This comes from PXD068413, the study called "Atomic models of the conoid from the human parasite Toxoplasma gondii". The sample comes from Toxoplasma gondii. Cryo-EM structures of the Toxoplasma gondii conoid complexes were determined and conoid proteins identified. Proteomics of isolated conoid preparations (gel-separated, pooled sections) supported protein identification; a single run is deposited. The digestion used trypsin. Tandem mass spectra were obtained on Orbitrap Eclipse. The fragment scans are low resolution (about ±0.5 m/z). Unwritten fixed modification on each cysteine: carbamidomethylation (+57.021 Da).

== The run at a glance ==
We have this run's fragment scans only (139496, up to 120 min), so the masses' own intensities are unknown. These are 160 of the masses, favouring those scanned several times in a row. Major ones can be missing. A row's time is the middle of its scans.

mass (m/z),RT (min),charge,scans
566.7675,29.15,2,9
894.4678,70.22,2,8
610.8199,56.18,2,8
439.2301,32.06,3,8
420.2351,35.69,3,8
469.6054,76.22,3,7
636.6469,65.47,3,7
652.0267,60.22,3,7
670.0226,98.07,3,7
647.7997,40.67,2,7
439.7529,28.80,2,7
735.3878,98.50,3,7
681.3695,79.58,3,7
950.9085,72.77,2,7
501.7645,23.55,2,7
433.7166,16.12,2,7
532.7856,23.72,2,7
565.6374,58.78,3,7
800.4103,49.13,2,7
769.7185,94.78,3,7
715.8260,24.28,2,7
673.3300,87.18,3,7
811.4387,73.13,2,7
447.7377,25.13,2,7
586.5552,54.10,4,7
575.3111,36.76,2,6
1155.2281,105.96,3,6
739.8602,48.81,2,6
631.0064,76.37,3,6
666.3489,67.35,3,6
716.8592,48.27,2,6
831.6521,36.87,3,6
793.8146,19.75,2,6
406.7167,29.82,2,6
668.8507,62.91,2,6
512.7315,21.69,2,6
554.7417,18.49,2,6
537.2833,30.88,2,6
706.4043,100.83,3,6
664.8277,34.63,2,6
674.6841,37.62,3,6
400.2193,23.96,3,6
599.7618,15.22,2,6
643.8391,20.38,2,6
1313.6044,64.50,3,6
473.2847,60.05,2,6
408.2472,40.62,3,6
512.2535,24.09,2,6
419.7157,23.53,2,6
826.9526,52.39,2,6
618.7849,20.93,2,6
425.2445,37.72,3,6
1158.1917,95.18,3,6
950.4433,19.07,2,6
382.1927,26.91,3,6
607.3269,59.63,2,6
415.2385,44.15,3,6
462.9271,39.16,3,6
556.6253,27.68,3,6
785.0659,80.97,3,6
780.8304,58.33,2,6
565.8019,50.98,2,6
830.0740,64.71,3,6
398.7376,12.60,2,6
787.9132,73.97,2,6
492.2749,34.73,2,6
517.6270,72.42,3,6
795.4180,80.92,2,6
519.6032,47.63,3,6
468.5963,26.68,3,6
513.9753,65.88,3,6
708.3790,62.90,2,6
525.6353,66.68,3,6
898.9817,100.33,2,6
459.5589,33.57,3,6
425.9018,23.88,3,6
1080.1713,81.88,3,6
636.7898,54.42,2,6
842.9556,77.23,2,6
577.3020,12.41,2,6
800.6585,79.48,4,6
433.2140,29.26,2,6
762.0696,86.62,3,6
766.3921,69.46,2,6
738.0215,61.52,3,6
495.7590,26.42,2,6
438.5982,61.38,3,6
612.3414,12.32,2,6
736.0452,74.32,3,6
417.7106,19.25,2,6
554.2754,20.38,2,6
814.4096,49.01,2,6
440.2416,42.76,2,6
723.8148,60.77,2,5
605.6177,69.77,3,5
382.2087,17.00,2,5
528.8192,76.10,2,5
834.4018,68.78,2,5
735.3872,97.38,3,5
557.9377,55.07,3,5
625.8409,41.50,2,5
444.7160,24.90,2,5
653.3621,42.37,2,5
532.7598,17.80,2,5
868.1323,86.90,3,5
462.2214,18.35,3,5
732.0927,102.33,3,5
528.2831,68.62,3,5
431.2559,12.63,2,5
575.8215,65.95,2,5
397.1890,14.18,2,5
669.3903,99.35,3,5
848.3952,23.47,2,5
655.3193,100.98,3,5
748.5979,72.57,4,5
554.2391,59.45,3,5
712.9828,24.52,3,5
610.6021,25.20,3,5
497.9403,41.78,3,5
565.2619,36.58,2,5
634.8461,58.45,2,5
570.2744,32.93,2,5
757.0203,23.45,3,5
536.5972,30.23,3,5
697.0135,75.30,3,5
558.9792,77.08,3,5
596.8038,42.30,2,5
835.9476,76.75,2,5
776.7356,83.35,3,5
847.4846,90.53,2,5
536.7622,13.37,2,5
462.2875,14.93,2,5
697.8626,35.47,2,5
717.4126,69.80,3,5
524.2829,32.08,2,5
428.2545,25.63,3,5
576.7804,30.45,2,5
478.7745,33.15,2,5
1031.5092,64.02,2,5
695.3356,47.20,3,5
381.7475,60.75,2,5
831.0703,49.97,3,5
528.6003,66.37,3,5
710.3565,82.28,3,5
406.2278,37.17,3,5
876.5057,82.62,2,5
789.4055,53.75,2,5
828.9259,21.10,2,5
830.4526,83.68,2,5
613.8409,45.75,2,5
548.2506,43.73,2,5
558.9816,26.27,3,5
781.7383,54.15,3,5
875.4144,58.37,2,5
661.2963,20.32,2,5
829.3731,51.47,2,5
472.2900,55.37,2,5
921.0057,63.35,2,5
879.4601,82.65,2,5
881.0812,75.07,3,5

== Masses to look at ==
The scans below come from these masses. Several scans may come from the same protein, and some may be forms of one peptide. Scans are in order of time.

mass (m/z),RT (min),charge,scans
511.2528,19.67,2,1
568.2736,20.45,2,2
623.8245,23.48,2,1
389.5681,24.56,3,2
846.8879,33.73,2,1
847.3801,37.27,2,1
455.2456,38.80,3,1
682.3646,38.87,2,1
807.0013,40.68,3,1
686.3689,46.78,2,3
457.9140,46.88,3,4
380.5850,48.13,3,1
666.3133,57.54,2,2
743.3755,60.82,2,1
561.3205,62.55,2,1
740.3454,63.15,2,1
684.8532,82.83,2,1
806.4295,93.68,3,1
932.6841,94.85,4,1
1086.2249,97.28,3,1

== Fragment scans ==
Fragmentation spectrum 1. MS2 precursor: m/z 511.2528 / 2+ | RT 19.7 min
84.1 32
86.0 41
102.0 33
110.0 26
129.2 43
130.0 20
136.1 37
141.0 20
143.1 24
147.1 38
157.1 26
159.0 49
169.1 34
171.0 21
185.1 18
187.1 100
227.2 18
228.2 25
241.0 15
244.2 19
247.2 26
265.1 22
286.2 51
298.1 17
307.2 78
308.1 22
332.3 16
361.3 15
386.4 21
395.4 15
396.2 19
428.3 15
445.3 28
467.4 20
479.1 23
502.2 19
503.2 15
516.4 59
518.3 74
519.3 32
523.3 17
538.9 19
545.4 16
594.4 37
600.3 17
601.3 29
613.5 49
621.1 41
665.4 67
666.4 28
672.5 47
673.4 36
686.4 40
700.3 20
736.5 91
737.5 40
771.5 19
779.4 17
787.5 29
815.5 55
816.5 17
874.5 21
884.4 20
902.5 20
Fragment annotation: y1-H2O (129.2); y1 (147.1); a2 (159.0); b2-H2O (169.1); b2 (187.1); b3 (286.2); b5 (428.3); prec-H2O++ (502.2); y5 (523.3); y6 (594.4); y7 (665.4); y7 M+1 (666.4); y8 (736.5); y8 M+1 (737.5)
Candidate: DAVAAAM[Oxidation]SAAK
Estimated confidence: 0.99
From: Transmembrane protein (TGME49_203600, S8GNF7)

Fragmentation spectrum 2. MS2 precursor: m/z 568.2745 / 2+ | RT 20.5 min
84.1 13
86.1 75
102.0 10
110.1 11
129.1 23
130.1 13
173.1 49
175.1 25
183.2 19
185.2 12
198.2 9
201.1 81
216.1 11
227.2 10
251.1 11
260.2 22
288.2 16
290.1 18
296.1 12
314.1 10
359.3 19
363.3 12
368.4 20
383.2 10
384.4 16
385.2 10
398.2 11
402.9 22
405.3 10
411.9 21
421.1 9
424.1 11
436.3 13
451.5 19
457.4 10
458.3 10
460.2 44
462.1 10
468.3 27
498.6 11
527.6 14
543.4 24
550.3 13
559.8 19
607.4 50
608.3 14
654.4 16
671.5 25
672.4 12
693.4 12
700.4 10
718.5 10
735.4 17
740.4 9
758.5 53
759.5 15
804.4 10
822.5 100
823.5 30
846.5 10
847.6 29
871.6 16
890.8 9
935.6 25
Fragment annotation: Imm-L/I (86.1); a1 (102.0); a2 (173.1); y1 (175.1); b2 (201.1); y2 (290.1); b3-H2O (296.1); b3 (314.1); y6++ (368.4); b4-H2O (383.2); y7++ (411.9); y4 (460.2); y8++ (468.3); y5 (607.4); y5 M+1 (608.3); y6 (735.4); y7-H2O (804.4); y7 (822.5); y7 M+1 (823.5); b8 (846.5)
Candidate: EALSQM[Oxidation]GIDR
Estimated confidence: 0.99
From: Transmembrane protein (TGRH88_057470, A0A7J6JTR0)

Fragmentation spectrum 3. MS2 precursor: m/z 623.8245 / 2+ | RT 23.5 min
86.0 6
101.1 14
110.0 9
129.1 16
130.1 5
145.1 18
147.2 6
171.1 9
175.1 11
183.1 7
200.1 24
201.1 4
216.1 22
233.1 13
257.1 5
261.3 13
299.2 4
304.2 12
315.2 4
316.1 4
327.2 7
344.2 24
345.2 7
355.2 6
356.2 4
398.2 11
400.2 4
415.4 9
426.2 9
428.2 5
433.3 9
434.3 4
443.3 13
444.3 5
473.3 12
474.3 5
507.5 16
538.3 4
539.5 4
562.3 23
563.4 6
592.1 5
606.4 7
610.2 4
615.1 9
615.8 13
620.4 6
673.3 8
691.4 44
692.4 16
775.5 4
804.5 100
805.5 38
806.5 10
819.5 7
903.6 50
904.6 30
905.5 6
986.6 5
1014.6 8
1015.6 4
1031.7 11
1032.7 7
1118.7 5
Fragment annotation: Imm-L/I (86.0); a1 (101.1); y1-H2O (129.1); y1 (147.2); y3 (261.3); b3 (315.2); a4 (400.2); b4 (428.2); y5 (473.3); y5 M+1 (474.3); b6-NH3 (610.2); prec-H2O++ (615.1); y6 (620.4); y8 (819.5); b9 (986.6); y11 (1118.7)
Candidate: KGELAQFPDGGK
Estimated confidence: 0.85
Other candidates: none of these (confidence 0.15)
From: NADH-cytochrome b5 reductase (TGME49_262910, A0A125YK00)

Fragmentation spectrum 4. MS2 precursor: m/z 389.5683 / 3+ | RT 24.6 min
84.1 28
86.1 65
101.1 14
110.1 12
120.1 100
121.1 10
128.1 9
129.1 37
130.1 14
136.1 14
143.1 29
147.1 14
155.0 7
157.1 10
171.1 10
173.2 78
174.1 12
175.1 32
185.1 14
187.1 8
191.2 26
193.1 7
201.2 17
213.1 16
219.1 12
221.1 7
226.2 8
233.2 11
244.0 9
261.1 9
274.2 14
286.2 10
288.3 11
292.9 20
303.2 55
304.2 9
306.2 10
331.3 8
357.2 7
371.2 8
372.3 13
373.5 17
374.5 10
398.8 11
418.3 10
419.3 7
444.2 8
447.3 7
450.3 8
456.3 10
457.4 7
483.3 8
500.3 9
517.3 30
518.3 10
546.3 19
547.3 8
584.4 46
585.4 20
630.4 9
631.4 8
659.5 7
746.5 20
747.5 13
Fragment annotation: Imm-L/I (86.1); y1-H2O (129.1); a2 (143.1); y1 (147.1); b2 (171.1); y2-NH3 (286.2); y5++ (292.9); y2 (303.2); b4 (371.2); y7++ (398.8); y5 (584.4); y5 M+1 (585.4)
Candidate: AVISPDPALRK
Estimated confidence: 0.99
From: HEAT repeat-containing protein (TGME49_229180, A0A125YUH4)

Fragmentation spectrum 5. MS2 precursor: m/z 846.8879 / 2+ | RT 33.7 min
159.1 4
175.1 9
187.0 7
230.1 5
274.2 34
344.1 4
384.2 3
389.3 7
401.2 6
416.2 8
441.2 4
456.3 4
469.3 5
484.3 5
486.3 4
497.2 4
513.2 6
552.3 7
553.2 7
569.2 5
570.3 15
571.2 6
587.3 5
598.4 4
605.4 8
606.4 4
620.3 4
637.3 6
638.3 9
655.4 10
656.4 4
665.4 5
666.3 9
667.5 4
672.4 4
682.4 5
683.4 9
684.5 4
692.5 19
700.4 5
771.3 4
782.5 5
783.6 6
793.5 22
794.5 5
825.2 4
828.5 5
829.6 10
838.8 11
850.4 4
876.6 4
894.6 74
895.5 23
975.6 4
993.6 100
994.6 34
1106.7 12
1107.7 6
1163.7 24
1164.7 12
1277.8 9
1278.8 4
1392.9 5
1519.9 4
Fragment annotation: a2 (159.1); y1 (175.1); b2 (187.0); y2 (274.2); y3 (389.3); b4 (416.2); y4-H2O (486.3); b5-NH3 (513.2); b6-H2O (569.2); b6-NH3 (570.3); b6-NH3 M+1 (571.2); y5 (605.4); y5 M+1 (606.4); a7 (672.4); b7-H2O (682.4); b7-NH3 (683.4); b7-NH3 M+1 (684.5); y6 (692.5); b7 (700.4); b8-NH3 (782.5); y7 (793.5); y7 M+1 (794.5); y8-H2O (876.6); y8 (894.6); y8 M+1 (895.5); y9-H2O (975.6); y9 (993.6); y9 M+1 (994.6); y10 (1106.7); y10 M+1 (1107.7); y11 (1163.7); y11 M+1 (1164.7); y12 (1277.8); y12 M+1 (1278.8); y13 (1392.9)
Candidate: GENDNGIVTTSTDDVR
Estimated confidence: 0.99
From: Transmembrane protein (TGRH88_057470, A0A7J6JTR0)

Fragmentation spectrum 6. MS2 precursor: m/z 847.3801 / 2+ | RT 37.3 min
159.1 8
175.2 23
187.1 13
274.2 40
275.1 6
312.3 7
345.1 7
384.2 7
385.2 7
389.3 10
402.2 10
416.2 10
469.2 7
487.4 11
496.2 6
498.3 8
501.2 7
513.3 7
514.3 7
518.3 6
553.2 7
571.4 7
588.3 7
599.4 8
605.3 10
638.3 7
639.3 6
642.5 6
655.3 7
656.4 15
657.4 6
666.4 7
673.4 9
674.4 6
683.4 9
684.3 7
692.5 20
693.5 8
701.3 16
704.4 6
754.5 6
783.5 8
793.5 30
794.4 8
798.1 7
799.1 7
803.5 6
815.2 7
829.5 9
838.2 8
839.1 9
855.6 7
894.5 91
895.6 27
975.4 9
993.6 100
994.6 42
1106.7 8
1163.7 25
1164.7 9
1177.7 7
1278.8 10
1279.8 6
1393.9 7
Compared with scan 5, this peptide measures about 0.98 Da heavier. The peaks in common include that scan's y3, y5, y6, y7, y8, y9, y10 and y11.
Fragment annotation: a2 (159.1); y1 (175.2); b2 (187.1); y2 (274.2); y3 (389.3); b4 (416.2); b5-H2O (513.3); b5-NH3 (514.3); b6-NH3 (571.4); b6 (588.3); y5 (605.3); a7 (673.4); b7-H2O (683.4); y6 (692.5); y6 M+1 (693.5); b7 (701.3); y14++ (754.5); b8-NH3 (783.5); y7 (793.5); y7 M+1 (794.4); y8 (894.5); y8 M+1 (895.6); y9 (993.6); y9 M+1 (994.6); y10 (1106.7); y11 (1163.7); y11 M+1 (1164.7); y12 (1278.8); y12 M+1 (1279.8); y13 (1393.9)
Candidate: GENDN[Deamidated]GIVTTSTDDVR
Estimated confidence: 0.95
From: Transmembrane protein (TGRH88_057470, A0A7J6JTR0)

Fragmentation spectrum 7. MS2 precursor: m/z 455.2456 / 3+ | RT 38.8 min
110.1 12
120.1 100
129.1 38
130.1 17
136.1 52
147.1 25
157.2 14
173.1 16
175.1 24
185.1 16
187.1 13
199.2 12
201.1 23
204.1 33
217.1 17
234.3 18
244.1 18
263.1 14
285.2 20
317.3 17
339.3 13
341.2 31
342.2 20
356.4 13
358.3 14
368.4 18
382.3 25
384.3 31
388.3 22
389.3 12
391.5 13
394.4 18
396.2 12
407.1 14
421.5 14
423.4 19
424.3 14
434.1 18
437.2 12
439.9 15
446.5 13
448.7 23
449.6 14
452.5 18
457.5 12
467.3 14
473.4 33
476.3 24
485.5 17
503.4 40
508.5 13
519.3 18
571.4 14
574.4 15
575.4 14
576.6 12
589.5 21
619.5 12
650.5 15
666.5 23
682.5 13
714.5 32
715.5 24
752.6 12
Fragment annotation: Imm-F (120.1); y1-H2O (129.1); y1 (147.1); y2-NH3 (187.1); y2 (204.1); b3 (285.2); y3 (317.3); b4 (384.3); y4 (388.3); y5 (503.4); y6 (650.5); b8 (714.5)
Candidate: KGVVTGGDFDALGK
Estimated confidence: 0.99
From: Cathepsin B (TGME49_249670, A0A125YP92)

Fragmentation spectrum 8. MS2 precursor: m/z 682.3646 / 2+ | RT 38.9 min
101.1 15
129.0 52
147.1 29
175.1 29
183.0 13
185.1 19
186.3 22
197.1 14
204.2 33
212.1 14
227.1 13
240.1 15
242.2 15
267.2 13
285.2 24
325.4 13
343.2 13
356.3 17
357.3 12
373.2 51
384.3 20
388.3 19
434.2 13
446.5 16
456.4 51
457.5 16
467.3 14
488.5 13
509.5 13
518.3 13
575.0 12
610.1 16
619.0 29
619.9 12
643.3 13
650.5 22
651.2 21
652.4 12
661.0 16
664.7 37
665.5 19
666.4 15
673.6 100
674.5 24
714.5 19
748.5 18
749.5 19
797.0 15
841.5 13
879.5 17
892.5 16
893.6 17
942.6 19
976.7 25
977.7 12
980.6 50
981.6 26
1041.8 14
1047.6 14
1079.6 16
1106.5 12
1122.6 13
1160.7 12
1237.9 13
Same neutral mass as scan 7, at another charge and at about the same time. Shared peaks include scan 7's b3, b4, b8, y1, y2, y4 and y6.
Fragment annotation: a1 (101.1); y1 (147.1); b2 (186.3); y2 (204.2); b3 (285.2); b4 (384.3); y4 (388.3); b5-H2O (467.3); y6 (650.5); prec-H2O++ (673.6); b8 (714.5); y7-NH3 (748.5); y9 (879.5); b10 (976.7); b10 M+1 (977.7); y10 (980.6); y10 M+1 (981.6); b11 (1047.6); y11 (1079.6); b12 (1160.7)
Candidate: KGVVTGGDFDALGK
Estimated confidence: 0.99
From: Cathepsin B (TGME49_249670, A0A125YP92)

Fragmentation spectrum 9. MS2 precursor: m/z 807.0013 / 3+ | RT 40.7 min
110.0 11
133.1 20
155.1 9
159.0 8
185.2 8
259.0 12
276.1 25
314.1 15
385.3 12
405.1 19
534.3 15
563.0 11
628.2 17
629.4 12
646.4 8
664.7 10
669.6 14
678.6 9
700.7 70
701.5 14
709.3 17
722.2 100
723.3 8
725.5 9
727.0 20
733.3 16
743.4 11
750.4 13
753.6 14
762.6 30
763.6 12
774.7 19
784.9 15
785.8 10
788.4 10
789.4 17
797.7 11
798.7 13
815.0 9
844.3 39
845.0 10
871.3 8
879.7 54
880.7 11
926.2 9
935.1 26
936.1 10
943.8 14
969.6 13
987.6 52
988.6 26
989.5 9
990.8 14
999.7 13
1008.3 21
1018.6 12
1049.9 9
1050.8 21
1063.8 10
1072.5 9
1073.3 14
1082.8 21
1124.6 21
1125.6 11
Fragment annotation: Imm-H (110.0); b2 (276.1); y3 (385.3); b3 (405.1); b4 (534.3); y9++ or y14+++ (563.0); y11++ (669.6); y6-H2O (725.5); y12++ (727.0); b6 (733.3); y6 (743.4); y13++ (762.6); y14++ (844.3); y15++ (879.7); y16++ (943.8); y8-H2O (969.6); y8 (987.6); y8 M+1 (988.6); y17++ (1008.3); y18++ (1072.5); y9 (1124.6); y9 M+1 (1125.6)
Candidate: DCEEQAYADNVHPFDQDTHK
Estimated confidence: 0.99
From: Cathepsin B (TGME49_249670, A0A125YP92)

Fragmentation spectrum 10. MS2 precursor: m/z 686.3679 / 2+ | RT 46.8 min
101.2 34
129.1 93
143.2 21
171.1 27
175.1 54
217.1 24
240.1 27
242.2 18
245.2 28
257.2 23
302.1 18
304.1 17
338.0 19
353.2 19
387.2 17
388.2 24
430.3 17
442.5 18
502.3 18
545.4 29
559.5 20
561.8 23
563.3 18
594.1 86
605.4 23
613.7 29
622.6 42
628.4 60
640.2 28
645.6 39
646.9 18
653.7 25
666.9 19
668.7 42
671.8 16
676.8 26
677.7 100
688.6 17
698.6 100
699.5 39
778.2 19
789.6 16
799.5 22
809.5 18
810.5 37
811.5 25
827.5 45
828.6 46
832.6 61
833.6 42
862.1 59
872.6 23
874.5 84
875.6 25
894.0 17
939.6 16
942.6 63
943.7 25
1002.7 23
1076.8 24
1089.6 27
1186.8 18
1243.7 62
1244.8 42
Fragment annotation: a1 (101.2); y1 (175.1); y2-NH3 (257.2); b6++ (338.0); b4 (430.3); y4 (502.3); b5 (545.4); y10++ (594.1); y11++ (622.6); prec-H2O++ (677.7); y6 (698.6); y6 M+1 (699.5); y7-H2O (809.5); y7 (827.5); y8 (942.6); y8 M+1 (943.7); y9 (1089.6); y10 (1186.8); y11 (1243.7); y11 M+1 (1244.8)
Candidate: KGPFDEPVEVVR
Estimated confidence: 0.99
From: Transmembrane protein (TGRH88_057470, A0A7J6JTR0)

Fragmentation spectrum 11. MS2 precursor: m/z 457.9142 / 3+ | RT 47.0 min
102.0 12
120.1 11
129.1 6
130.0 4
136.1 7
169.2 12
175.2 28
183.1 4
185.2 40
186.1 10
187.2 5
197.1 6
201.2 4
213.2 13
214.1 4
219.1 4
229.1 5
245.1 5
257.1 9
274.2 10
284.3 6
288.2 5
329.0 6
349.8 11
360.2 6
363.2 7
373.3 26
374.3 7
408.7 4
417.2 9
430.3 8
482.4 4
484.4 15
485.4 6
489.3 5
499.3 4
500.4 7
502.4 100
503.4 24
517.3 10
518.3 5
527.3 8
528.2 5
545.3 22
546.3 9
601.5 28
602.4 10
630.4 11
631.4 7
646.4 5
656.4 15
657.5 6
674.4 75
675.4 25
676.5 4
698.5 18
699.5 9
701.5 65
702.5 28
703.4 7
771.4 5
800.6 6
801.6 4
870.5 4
The same neutral mass as scan 10, at another charge and at about the same time. The peaks in common include that scan's b4, y1, y4 and y6.
Fragment annotation: Imm-F (120.1); b2-NH3 (169.2); y1 (175.2); y2-NH3 (257.1); y2 (274.2); y6++ (349.8); y3 (373.3); y3 M+1 (374.3); b4 (430.3); y4-H2O (484.4); b9++ (500.4); y4 (502.4); y4 M+1 (503.4); a5 (517.3); b5-H2O (527.3); b5 or y9++ (545.3); y5 (601.5); y5 M+1 (602.4); b6-H2O (656.4); b6-H2O M+1 (657.5); b6 (674.4); b6 M+1 (675.4); y6 (698.5); y6 M+1 (699.5); b7 (771.4); b8 (870.5)
Candidate: KGPFDEPVEVVR
Estimated confidence: 0.99
From: Transmembrane protein (TGRH88_057470, A0A7J6JTR0)

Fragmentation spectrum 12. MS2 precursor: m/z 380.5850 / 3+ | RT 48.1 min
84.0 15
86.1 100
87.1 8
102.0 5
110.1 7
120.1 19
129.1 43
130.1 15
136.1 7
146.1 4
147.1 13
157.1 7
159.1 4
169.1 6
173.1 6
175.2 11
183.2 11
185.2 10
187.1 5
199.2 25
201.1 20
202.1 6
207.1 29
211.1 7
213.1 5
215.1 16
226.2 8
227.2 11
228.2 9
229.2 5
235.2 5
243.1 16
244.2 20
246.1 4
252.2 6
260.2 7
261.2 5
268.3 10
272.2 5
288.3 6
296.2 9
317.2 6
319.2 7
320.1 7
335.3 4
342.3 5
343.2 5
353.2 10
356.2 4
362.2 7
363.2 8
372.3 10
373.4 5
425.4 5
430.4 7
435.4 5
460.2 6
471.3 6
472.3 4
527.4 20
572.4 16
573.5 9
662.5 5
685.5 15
Fragment annotation: Imm-L/I (86.1); y1-H2O (129.1); y1 (147.1); a2 (199.2); y2-H2O (226.2); b2 (227.2); y2 (244.2); b3 (356.2); y3 (372.3); y4 (471.3); y5 (572.4); y6 (685.5)
Candidate: LLEVLTVKPK
Estimated confidence: 0.99
From: HEAT repeat-containing protein (TGME49_229180, A0A125YUH4)

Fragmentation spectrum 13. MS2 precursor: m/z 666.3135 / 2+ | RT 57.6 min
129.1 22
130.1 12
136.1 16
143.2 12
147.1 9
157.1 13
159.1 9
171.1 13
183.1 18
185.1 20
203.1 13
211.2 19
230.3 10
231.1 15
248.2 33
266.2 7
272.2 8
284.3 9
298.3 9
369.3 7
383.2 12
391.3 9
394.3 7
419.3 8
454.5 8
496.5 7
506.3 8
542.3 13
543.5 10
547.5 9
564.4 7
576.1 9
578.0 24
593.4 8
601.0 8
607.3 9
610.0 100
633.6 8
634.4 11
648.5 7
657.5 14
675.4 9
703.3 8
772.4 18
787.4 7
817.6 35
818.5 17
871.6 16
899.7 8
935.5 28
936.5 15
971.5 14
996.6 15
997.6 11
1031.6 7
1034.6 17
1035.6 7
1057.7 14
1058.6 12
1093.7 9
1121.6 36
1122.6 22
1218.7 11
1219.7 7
Fragment annotation: y1-H2O (129.1); Imm-Y (136.1); y1 (147.1); b2 (211.2); y2-H2O (230.3); y2 (248.2); b3 (298.3); a4 (369.3); b5-H2O (542.3); y10++ (610.0); b6 (675.4); y6 (772.4); y7 (935.5); y7 M+1 (936.5); y8 (1034.6); y8 M+1 (1035.6); y9 (1121.6); y9 M+1 (1122.6); y10 (1218.7); y10 M+1 (1219.7)
Candidate: IPSVYDM[Oxidation]FDTK
Estimated confidence: 0.99
From: Transmembrane protein (TGRH88_057470, A0A7J6JTR0)

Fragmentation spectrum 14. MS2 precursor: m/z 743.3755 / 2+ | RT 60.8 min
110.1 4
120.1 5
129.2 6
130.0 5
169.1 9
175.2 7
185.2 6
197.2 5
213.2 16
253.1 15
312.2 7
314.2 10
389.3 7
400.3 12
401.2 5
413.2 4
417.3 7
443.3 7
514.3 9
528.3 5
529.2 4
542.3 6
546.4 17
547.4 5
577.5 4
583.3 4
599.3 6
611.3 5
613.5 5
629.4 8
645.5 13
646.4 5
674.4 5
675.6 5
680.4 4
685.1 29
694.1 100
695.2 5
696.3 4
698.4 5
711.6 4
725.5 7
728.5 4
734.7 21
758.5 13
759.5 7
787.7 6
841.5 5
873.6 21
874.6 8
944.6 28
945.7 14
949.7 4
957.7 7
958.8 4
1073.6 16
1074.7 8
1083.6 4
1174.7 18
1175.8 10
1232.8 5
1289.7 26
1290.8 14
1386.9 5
Fragment annotation: a2 (169.1); y1 (175.2); b2 (197.2); b3 (312.2); y3-NH3 (400.3); b4 (413.2); y3 (417.3); a5 (514.3); b5 (542.3); y4 (546.4); y4 M+1 (547.4); b6 (613.5); y5 (645.5); y5 M+1 (646.4); y12-H2O++ (685.1); y12++ (694.1); b7 (728.5); prec-H2O++ (734.7); y6 (758.5); y6 M+1 (759.5); b8 (841.5); y7 (873.6); y7 M+1 (874.6); y8 (944.6); y8 M+1 (945.7); y9 (1073.6); y9 M+1 (1074.7); y10 (1174.7); y10 M+1 (1175.8); y11 (1289.7); y11 M+1 (1290.8); y12 (1386.9)
Candidate: VPDTEADLVEIER
Estimated confidence: 0.99
From: NADH-cytochrome b5 reductase (TGME49_262910, A0A125YK00)

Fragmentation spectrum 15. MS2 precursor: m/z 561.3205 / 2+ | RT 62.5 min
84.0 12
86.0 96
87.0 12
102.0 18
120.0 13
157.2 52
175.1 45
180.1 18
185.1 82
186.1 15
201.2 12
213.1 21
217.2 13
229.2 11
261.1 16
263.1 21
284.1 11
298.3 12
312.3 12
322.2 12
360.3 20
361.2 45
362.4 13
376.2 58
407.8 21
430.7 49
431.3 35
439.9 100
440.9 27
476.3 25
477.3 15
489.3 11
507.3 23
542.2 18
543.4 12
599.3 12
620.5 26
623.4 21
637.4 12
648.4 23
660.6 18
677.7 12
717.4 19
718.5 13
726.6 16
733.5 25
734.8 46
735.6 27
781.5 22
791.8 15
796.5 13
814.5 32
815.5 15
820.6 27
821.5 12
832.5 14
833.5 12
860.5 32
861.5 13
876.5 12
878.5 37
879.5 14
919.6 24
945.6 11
Fragment annotation: Imm-L/I (86.0); Imm-F (120.0); y1-H2O (157.2); y1 or a2 (175.1); b2-H2O (185.1); b3-H2O (284.1); y3 (360.3); a4 (361.2); y4-H2O (489.3); y4 (507.3); y5 (620.5); y6 (733.5); y7 (820.6); y7 M+1 (821.5); y8 (919.6)
Candidate: TTVSLLFANR
Estimated confidence: 0.99
From: NADH-cytochrome b5 reductase (TGME49_262910, A0A125YK00)

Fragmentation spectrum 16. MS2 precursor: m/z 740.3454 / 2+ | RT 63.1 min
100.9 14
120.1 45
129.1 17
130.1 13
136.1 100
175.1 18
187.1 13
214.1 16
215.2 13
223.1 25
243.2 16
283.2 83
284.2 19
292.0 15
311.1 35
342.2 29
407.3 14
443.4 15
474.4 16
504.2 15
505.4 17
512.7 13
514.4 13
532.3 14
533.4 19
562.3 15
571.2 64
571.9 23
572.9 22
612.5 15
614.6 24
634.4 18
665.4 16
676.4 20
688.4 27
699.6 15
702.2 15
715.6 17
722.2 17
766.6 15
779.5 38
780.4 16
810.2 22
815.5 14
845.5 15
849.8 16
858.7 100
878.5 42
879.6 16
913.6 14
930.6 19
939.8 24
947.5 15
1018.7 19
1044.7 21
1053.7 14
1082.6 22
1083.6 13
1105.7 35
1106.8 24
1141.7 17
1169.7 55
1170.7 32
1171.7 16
Fragment annotation: Imm-F (120.1); y1-H2O (129.1); a2 (283.2); b2 (311.1); y3 (407.3); y5 (665.4); y6 (779.5); y6 M+1 (780.4); b7 (815.5); y7 (878.5); y7 M+1 (879.6); y9 (1082.6); y9 M+1 (1083.6); y10 (1169.7); y10 M+1 (1170.7)
Candidate: YFSGFVNEEM[Oxidation]LK
Estimated confidence: 0.99
From: NADH-cytochrome b5 reductase (TGME49_262910, A0A125YK00)

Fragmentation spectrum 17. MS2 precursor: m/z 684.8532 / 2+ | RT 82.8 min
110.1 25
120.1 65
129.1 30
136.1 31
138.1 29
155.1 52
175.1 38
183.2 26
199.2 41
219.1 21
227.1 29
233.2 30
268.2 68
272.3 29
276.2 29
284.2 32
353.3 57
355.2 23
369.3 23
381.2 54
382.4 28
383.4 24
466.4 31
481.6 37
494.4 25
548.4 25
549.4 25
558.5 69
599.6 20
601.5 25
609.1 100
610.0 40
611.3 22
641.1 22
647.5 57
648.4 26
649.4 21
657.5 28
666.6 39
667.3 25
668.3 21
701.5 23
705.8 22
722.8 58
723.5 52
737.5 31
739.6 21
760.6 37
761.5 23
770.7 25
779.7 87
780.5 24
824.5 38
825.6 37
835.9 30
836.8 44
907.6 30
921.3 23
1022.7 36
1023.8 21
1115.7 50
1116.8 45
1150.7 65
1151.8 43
Fragment annotation: Imm-F (120.1); Imm-Y (136.1); y1 (175.1); b2 (219.1); y2 (272.3); b3 (276.2); y4 (548.4); y5 (647.5); y5 M+1 (648.4); y6 (760.6); y6 M+1 (761.5); y7 (907.6); y8 (1022.7); y8 M+1 (1023.8); y10 (1150.7); y10 M+1 (1151.8)
Candidate: AM[Oxidation]GADFLVYLPR
Estimated confidence: 0.99
From: HEAT repeat-containing protein (TGME49_229180, A0A125YUH4)

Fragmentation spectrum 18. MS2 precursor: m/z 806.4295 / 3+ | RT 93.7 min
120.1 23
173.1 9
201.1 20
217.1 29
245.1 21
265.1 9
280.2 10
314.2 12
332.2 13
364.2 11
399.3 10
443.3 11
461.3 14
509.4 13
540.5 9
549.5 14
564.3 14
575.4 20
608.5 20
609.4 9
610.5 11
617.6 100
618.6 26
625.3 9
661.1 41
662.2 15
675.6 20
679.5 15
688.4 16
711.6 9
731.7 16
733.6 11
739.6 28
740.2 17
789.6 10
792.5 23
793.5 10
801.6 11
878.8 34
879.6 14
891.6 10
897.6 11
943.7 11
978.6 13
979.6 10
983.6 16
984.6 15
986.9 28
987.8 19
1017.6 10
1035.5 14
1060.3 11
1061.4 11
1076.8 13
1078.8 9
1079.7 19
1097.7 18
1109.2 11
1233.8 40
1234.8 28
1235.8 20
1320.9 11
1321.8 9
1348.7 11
Fragment annotation: Imm-F (120.1); a3 (280.2); b12-H2O++ (540.5); b12++ (549.5); y5 (575.4); b6 (625.3); y11++ (661.1); y6 (688.4); y12++ (711.6); b8 (739.6); y14++ (789.6); y7 (801.6); b10 (897.6); y9 (1076.8); b12 (1097.7); y11 (1320.9); y11 M+1 (1321.8)
Candidate: HIGM[Oxidation]VAGGTGVTPM[Oxidation]FQLLSSILR
Estimated confidence: 0.99
From: NADH-cytochrome b5 reductase (TGME49_262910, A0A125YK00)

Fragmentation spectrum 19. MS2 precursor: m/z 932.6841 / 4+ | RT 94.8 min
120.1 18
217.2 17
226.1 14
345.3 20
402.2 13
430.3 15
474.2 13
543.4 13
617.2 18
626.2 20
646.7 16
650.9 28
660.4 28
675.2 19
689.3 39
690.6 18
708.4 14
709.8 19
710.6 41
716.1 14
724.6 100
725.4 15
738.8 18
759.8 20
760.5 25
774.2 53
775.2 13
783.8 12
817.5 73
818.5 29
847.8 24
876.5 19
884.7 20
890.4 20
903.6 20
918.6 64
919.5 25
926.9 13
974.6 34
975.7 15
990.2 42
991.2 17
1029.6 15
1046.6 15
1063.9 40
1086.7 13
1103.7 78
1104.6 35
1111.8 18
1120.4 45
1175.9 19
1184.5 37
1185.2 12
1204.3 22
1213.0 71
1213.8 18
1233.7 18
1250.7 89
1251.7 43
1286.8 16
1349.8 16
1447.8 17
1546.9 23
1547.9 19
Fragment annotation: none
Candidate: none found

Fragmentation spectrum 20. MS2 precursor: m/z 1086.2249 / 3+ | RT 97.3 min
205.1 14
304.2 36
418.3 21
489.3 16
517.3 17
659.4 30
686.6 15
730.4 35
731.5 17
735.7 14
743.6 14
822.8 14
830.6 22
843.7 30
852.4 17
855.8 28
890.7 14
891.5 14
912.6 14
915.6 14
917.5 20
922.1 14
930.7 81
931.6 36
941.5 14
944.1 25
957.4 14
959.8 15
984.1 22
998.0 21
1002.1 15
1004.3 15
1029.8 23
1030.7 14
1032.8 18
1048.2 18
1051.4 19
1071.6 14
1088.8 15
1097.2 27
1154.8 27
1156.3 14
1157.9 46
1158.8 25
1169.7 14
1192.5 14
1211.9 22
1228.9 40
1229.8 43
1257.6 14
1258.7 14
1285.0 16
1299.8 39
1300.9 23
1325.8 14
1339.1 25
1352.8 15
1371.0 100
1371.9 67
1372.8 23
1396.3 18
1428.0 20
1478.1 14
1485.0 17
Fragment annotation: b2 (205.1); b3 (304.2); b5 (517.3); y7 (659.4); y8 (730.4); y8 M+1 (731.5); b16++ (830.6); y9 (843.7); y10-H2O (912.6); y10 (930.7); y10 M+1 (931.6); b18++ (944.1); y11 (1029.8); y11 M+1 (1030.7); y13 (1157.9); y13 M+1 (1158.8); y14-NH3 (1211.9); y14 (1228.9); y15 (1299.8); y15 M+1 (1300.9); y16-H2O (1352.8); y16 or y29++ (1371.0); y30++ (1428.0); b31++ (1485.0)
Candidate: FGVVNPSGVSGHM[Oxidation]NPYNIAAAAGVSLASIGLGGR
Estimated confidence: 0.90
From: Transmembrane protein (TGRH88_057470, A0A7J6JTR0)

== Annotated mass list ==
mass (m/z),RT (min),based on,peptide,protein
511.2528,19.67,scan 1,DAVAAAM[Oxidation]SAAK,Transmembrane protein (S8GNF7)
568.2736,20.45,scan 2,EALSQM[Oxidation]GIDR,Transmembrane protein (A0A7J6JTR0)
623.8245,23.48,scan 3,KGELAQFPDGGK,NADH-cytochrome b5 reductase (A0A125YK00)
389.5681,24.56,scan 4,AVISPDPALRK,HEAT repeat-containing protein (A0A125YUH4)
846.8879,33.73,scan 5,GENDNGIVTTSTDDVR,Transmembrane protein (A0A7J6JTR0)
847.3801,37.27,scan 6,GENDN[Deamidated]GIVTTSTDDVR,Transmembrane protein (A0A7J6JTR0)
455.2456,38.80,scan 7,KGVVTGGDFDALGK,Cathepsin B (A0A125YP92)
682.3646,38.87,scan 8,KGVVTGGDFDALGK,Cathepsin B (A0A125YP92)
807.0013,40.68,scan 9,DCEEQAYADNVHPFDQDTHK,Cathepsin B (A0A125YP92)
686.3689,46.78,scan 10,KGPFDEPVEVVR,Transmembrane protein (A0A7J6JTR0)
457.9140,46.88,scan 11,KGPFDEPVEVVR,Transmembrane protein (A0A7J6JTR0)
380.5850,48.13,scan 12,LLEVLTVKPK,HEAT repeat-containing protein (A0A125YUH4)
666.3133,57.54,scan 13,IPSVYDM[Oxidation]FDTK,Transmembrane protein (A0A7J6JTR0)
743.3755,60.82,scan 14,VPDTEADLVEIER,NADH-cytochrome b5 reductase (A0A125YK00)
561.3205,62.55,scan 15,TTVSLLFANR,NADH-cytochrome b5 reductase (A0A125YK00)
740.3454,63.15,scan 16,YFSGFVNEEM[Oxidation]LK,NADH-cytochrome b5 reductase (A0A125YK00)
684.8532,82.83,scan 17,AM[Oxidation]GADFLVYLPR,HEAT repeat-containing protein (A0A125YUH4)
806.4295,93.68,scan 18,HIGM[Oxidation]VAGGTGVTPM[Oxidation]FQLLSSILR,NADH-cytochrome b5 reductase (A0A125YK00)
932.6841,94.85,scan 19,unassigned,-
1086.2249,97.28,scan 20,FGVVNPSGVSGHM[Oxidation]NPYNIAAAAGVSLASIGLGGR,Transmembrane protein (A0A7J6JTR0)

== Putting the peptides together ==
- Scans 2, 5, 6, 10, 11, 13 and 20: 5 peptides of Transmembrane protein (TGRH88_057470, A0A7J6JTR0). These scans cover residues 58-73, 95-104, 119-129, 257-268 and 420-453 of its 545 residues.
- Scans 3, 14, 15, 16 and 18: 5 peptides of NADH-cytochrome b5 reductase (TGME49_262910, A0A125YK00). These scans cover residues 125-137, 160-171, 213-235, 241-250 and 287-298 of its 339 residues.
- Scans 4, 12 and 17: 3 peptides of HEAT repeat-containing protein (TGME49_229180, A0A125YUH4). These scans cover residues 12-22, 713-724 and 729-738 of its 1238 residues.
- Scans 7, 8 and 9: 2 peptides of Cathepsin B (TGME49_249670, A0A125YP92). These scans cover residues 365-378 and 416-435 of its 572 residues.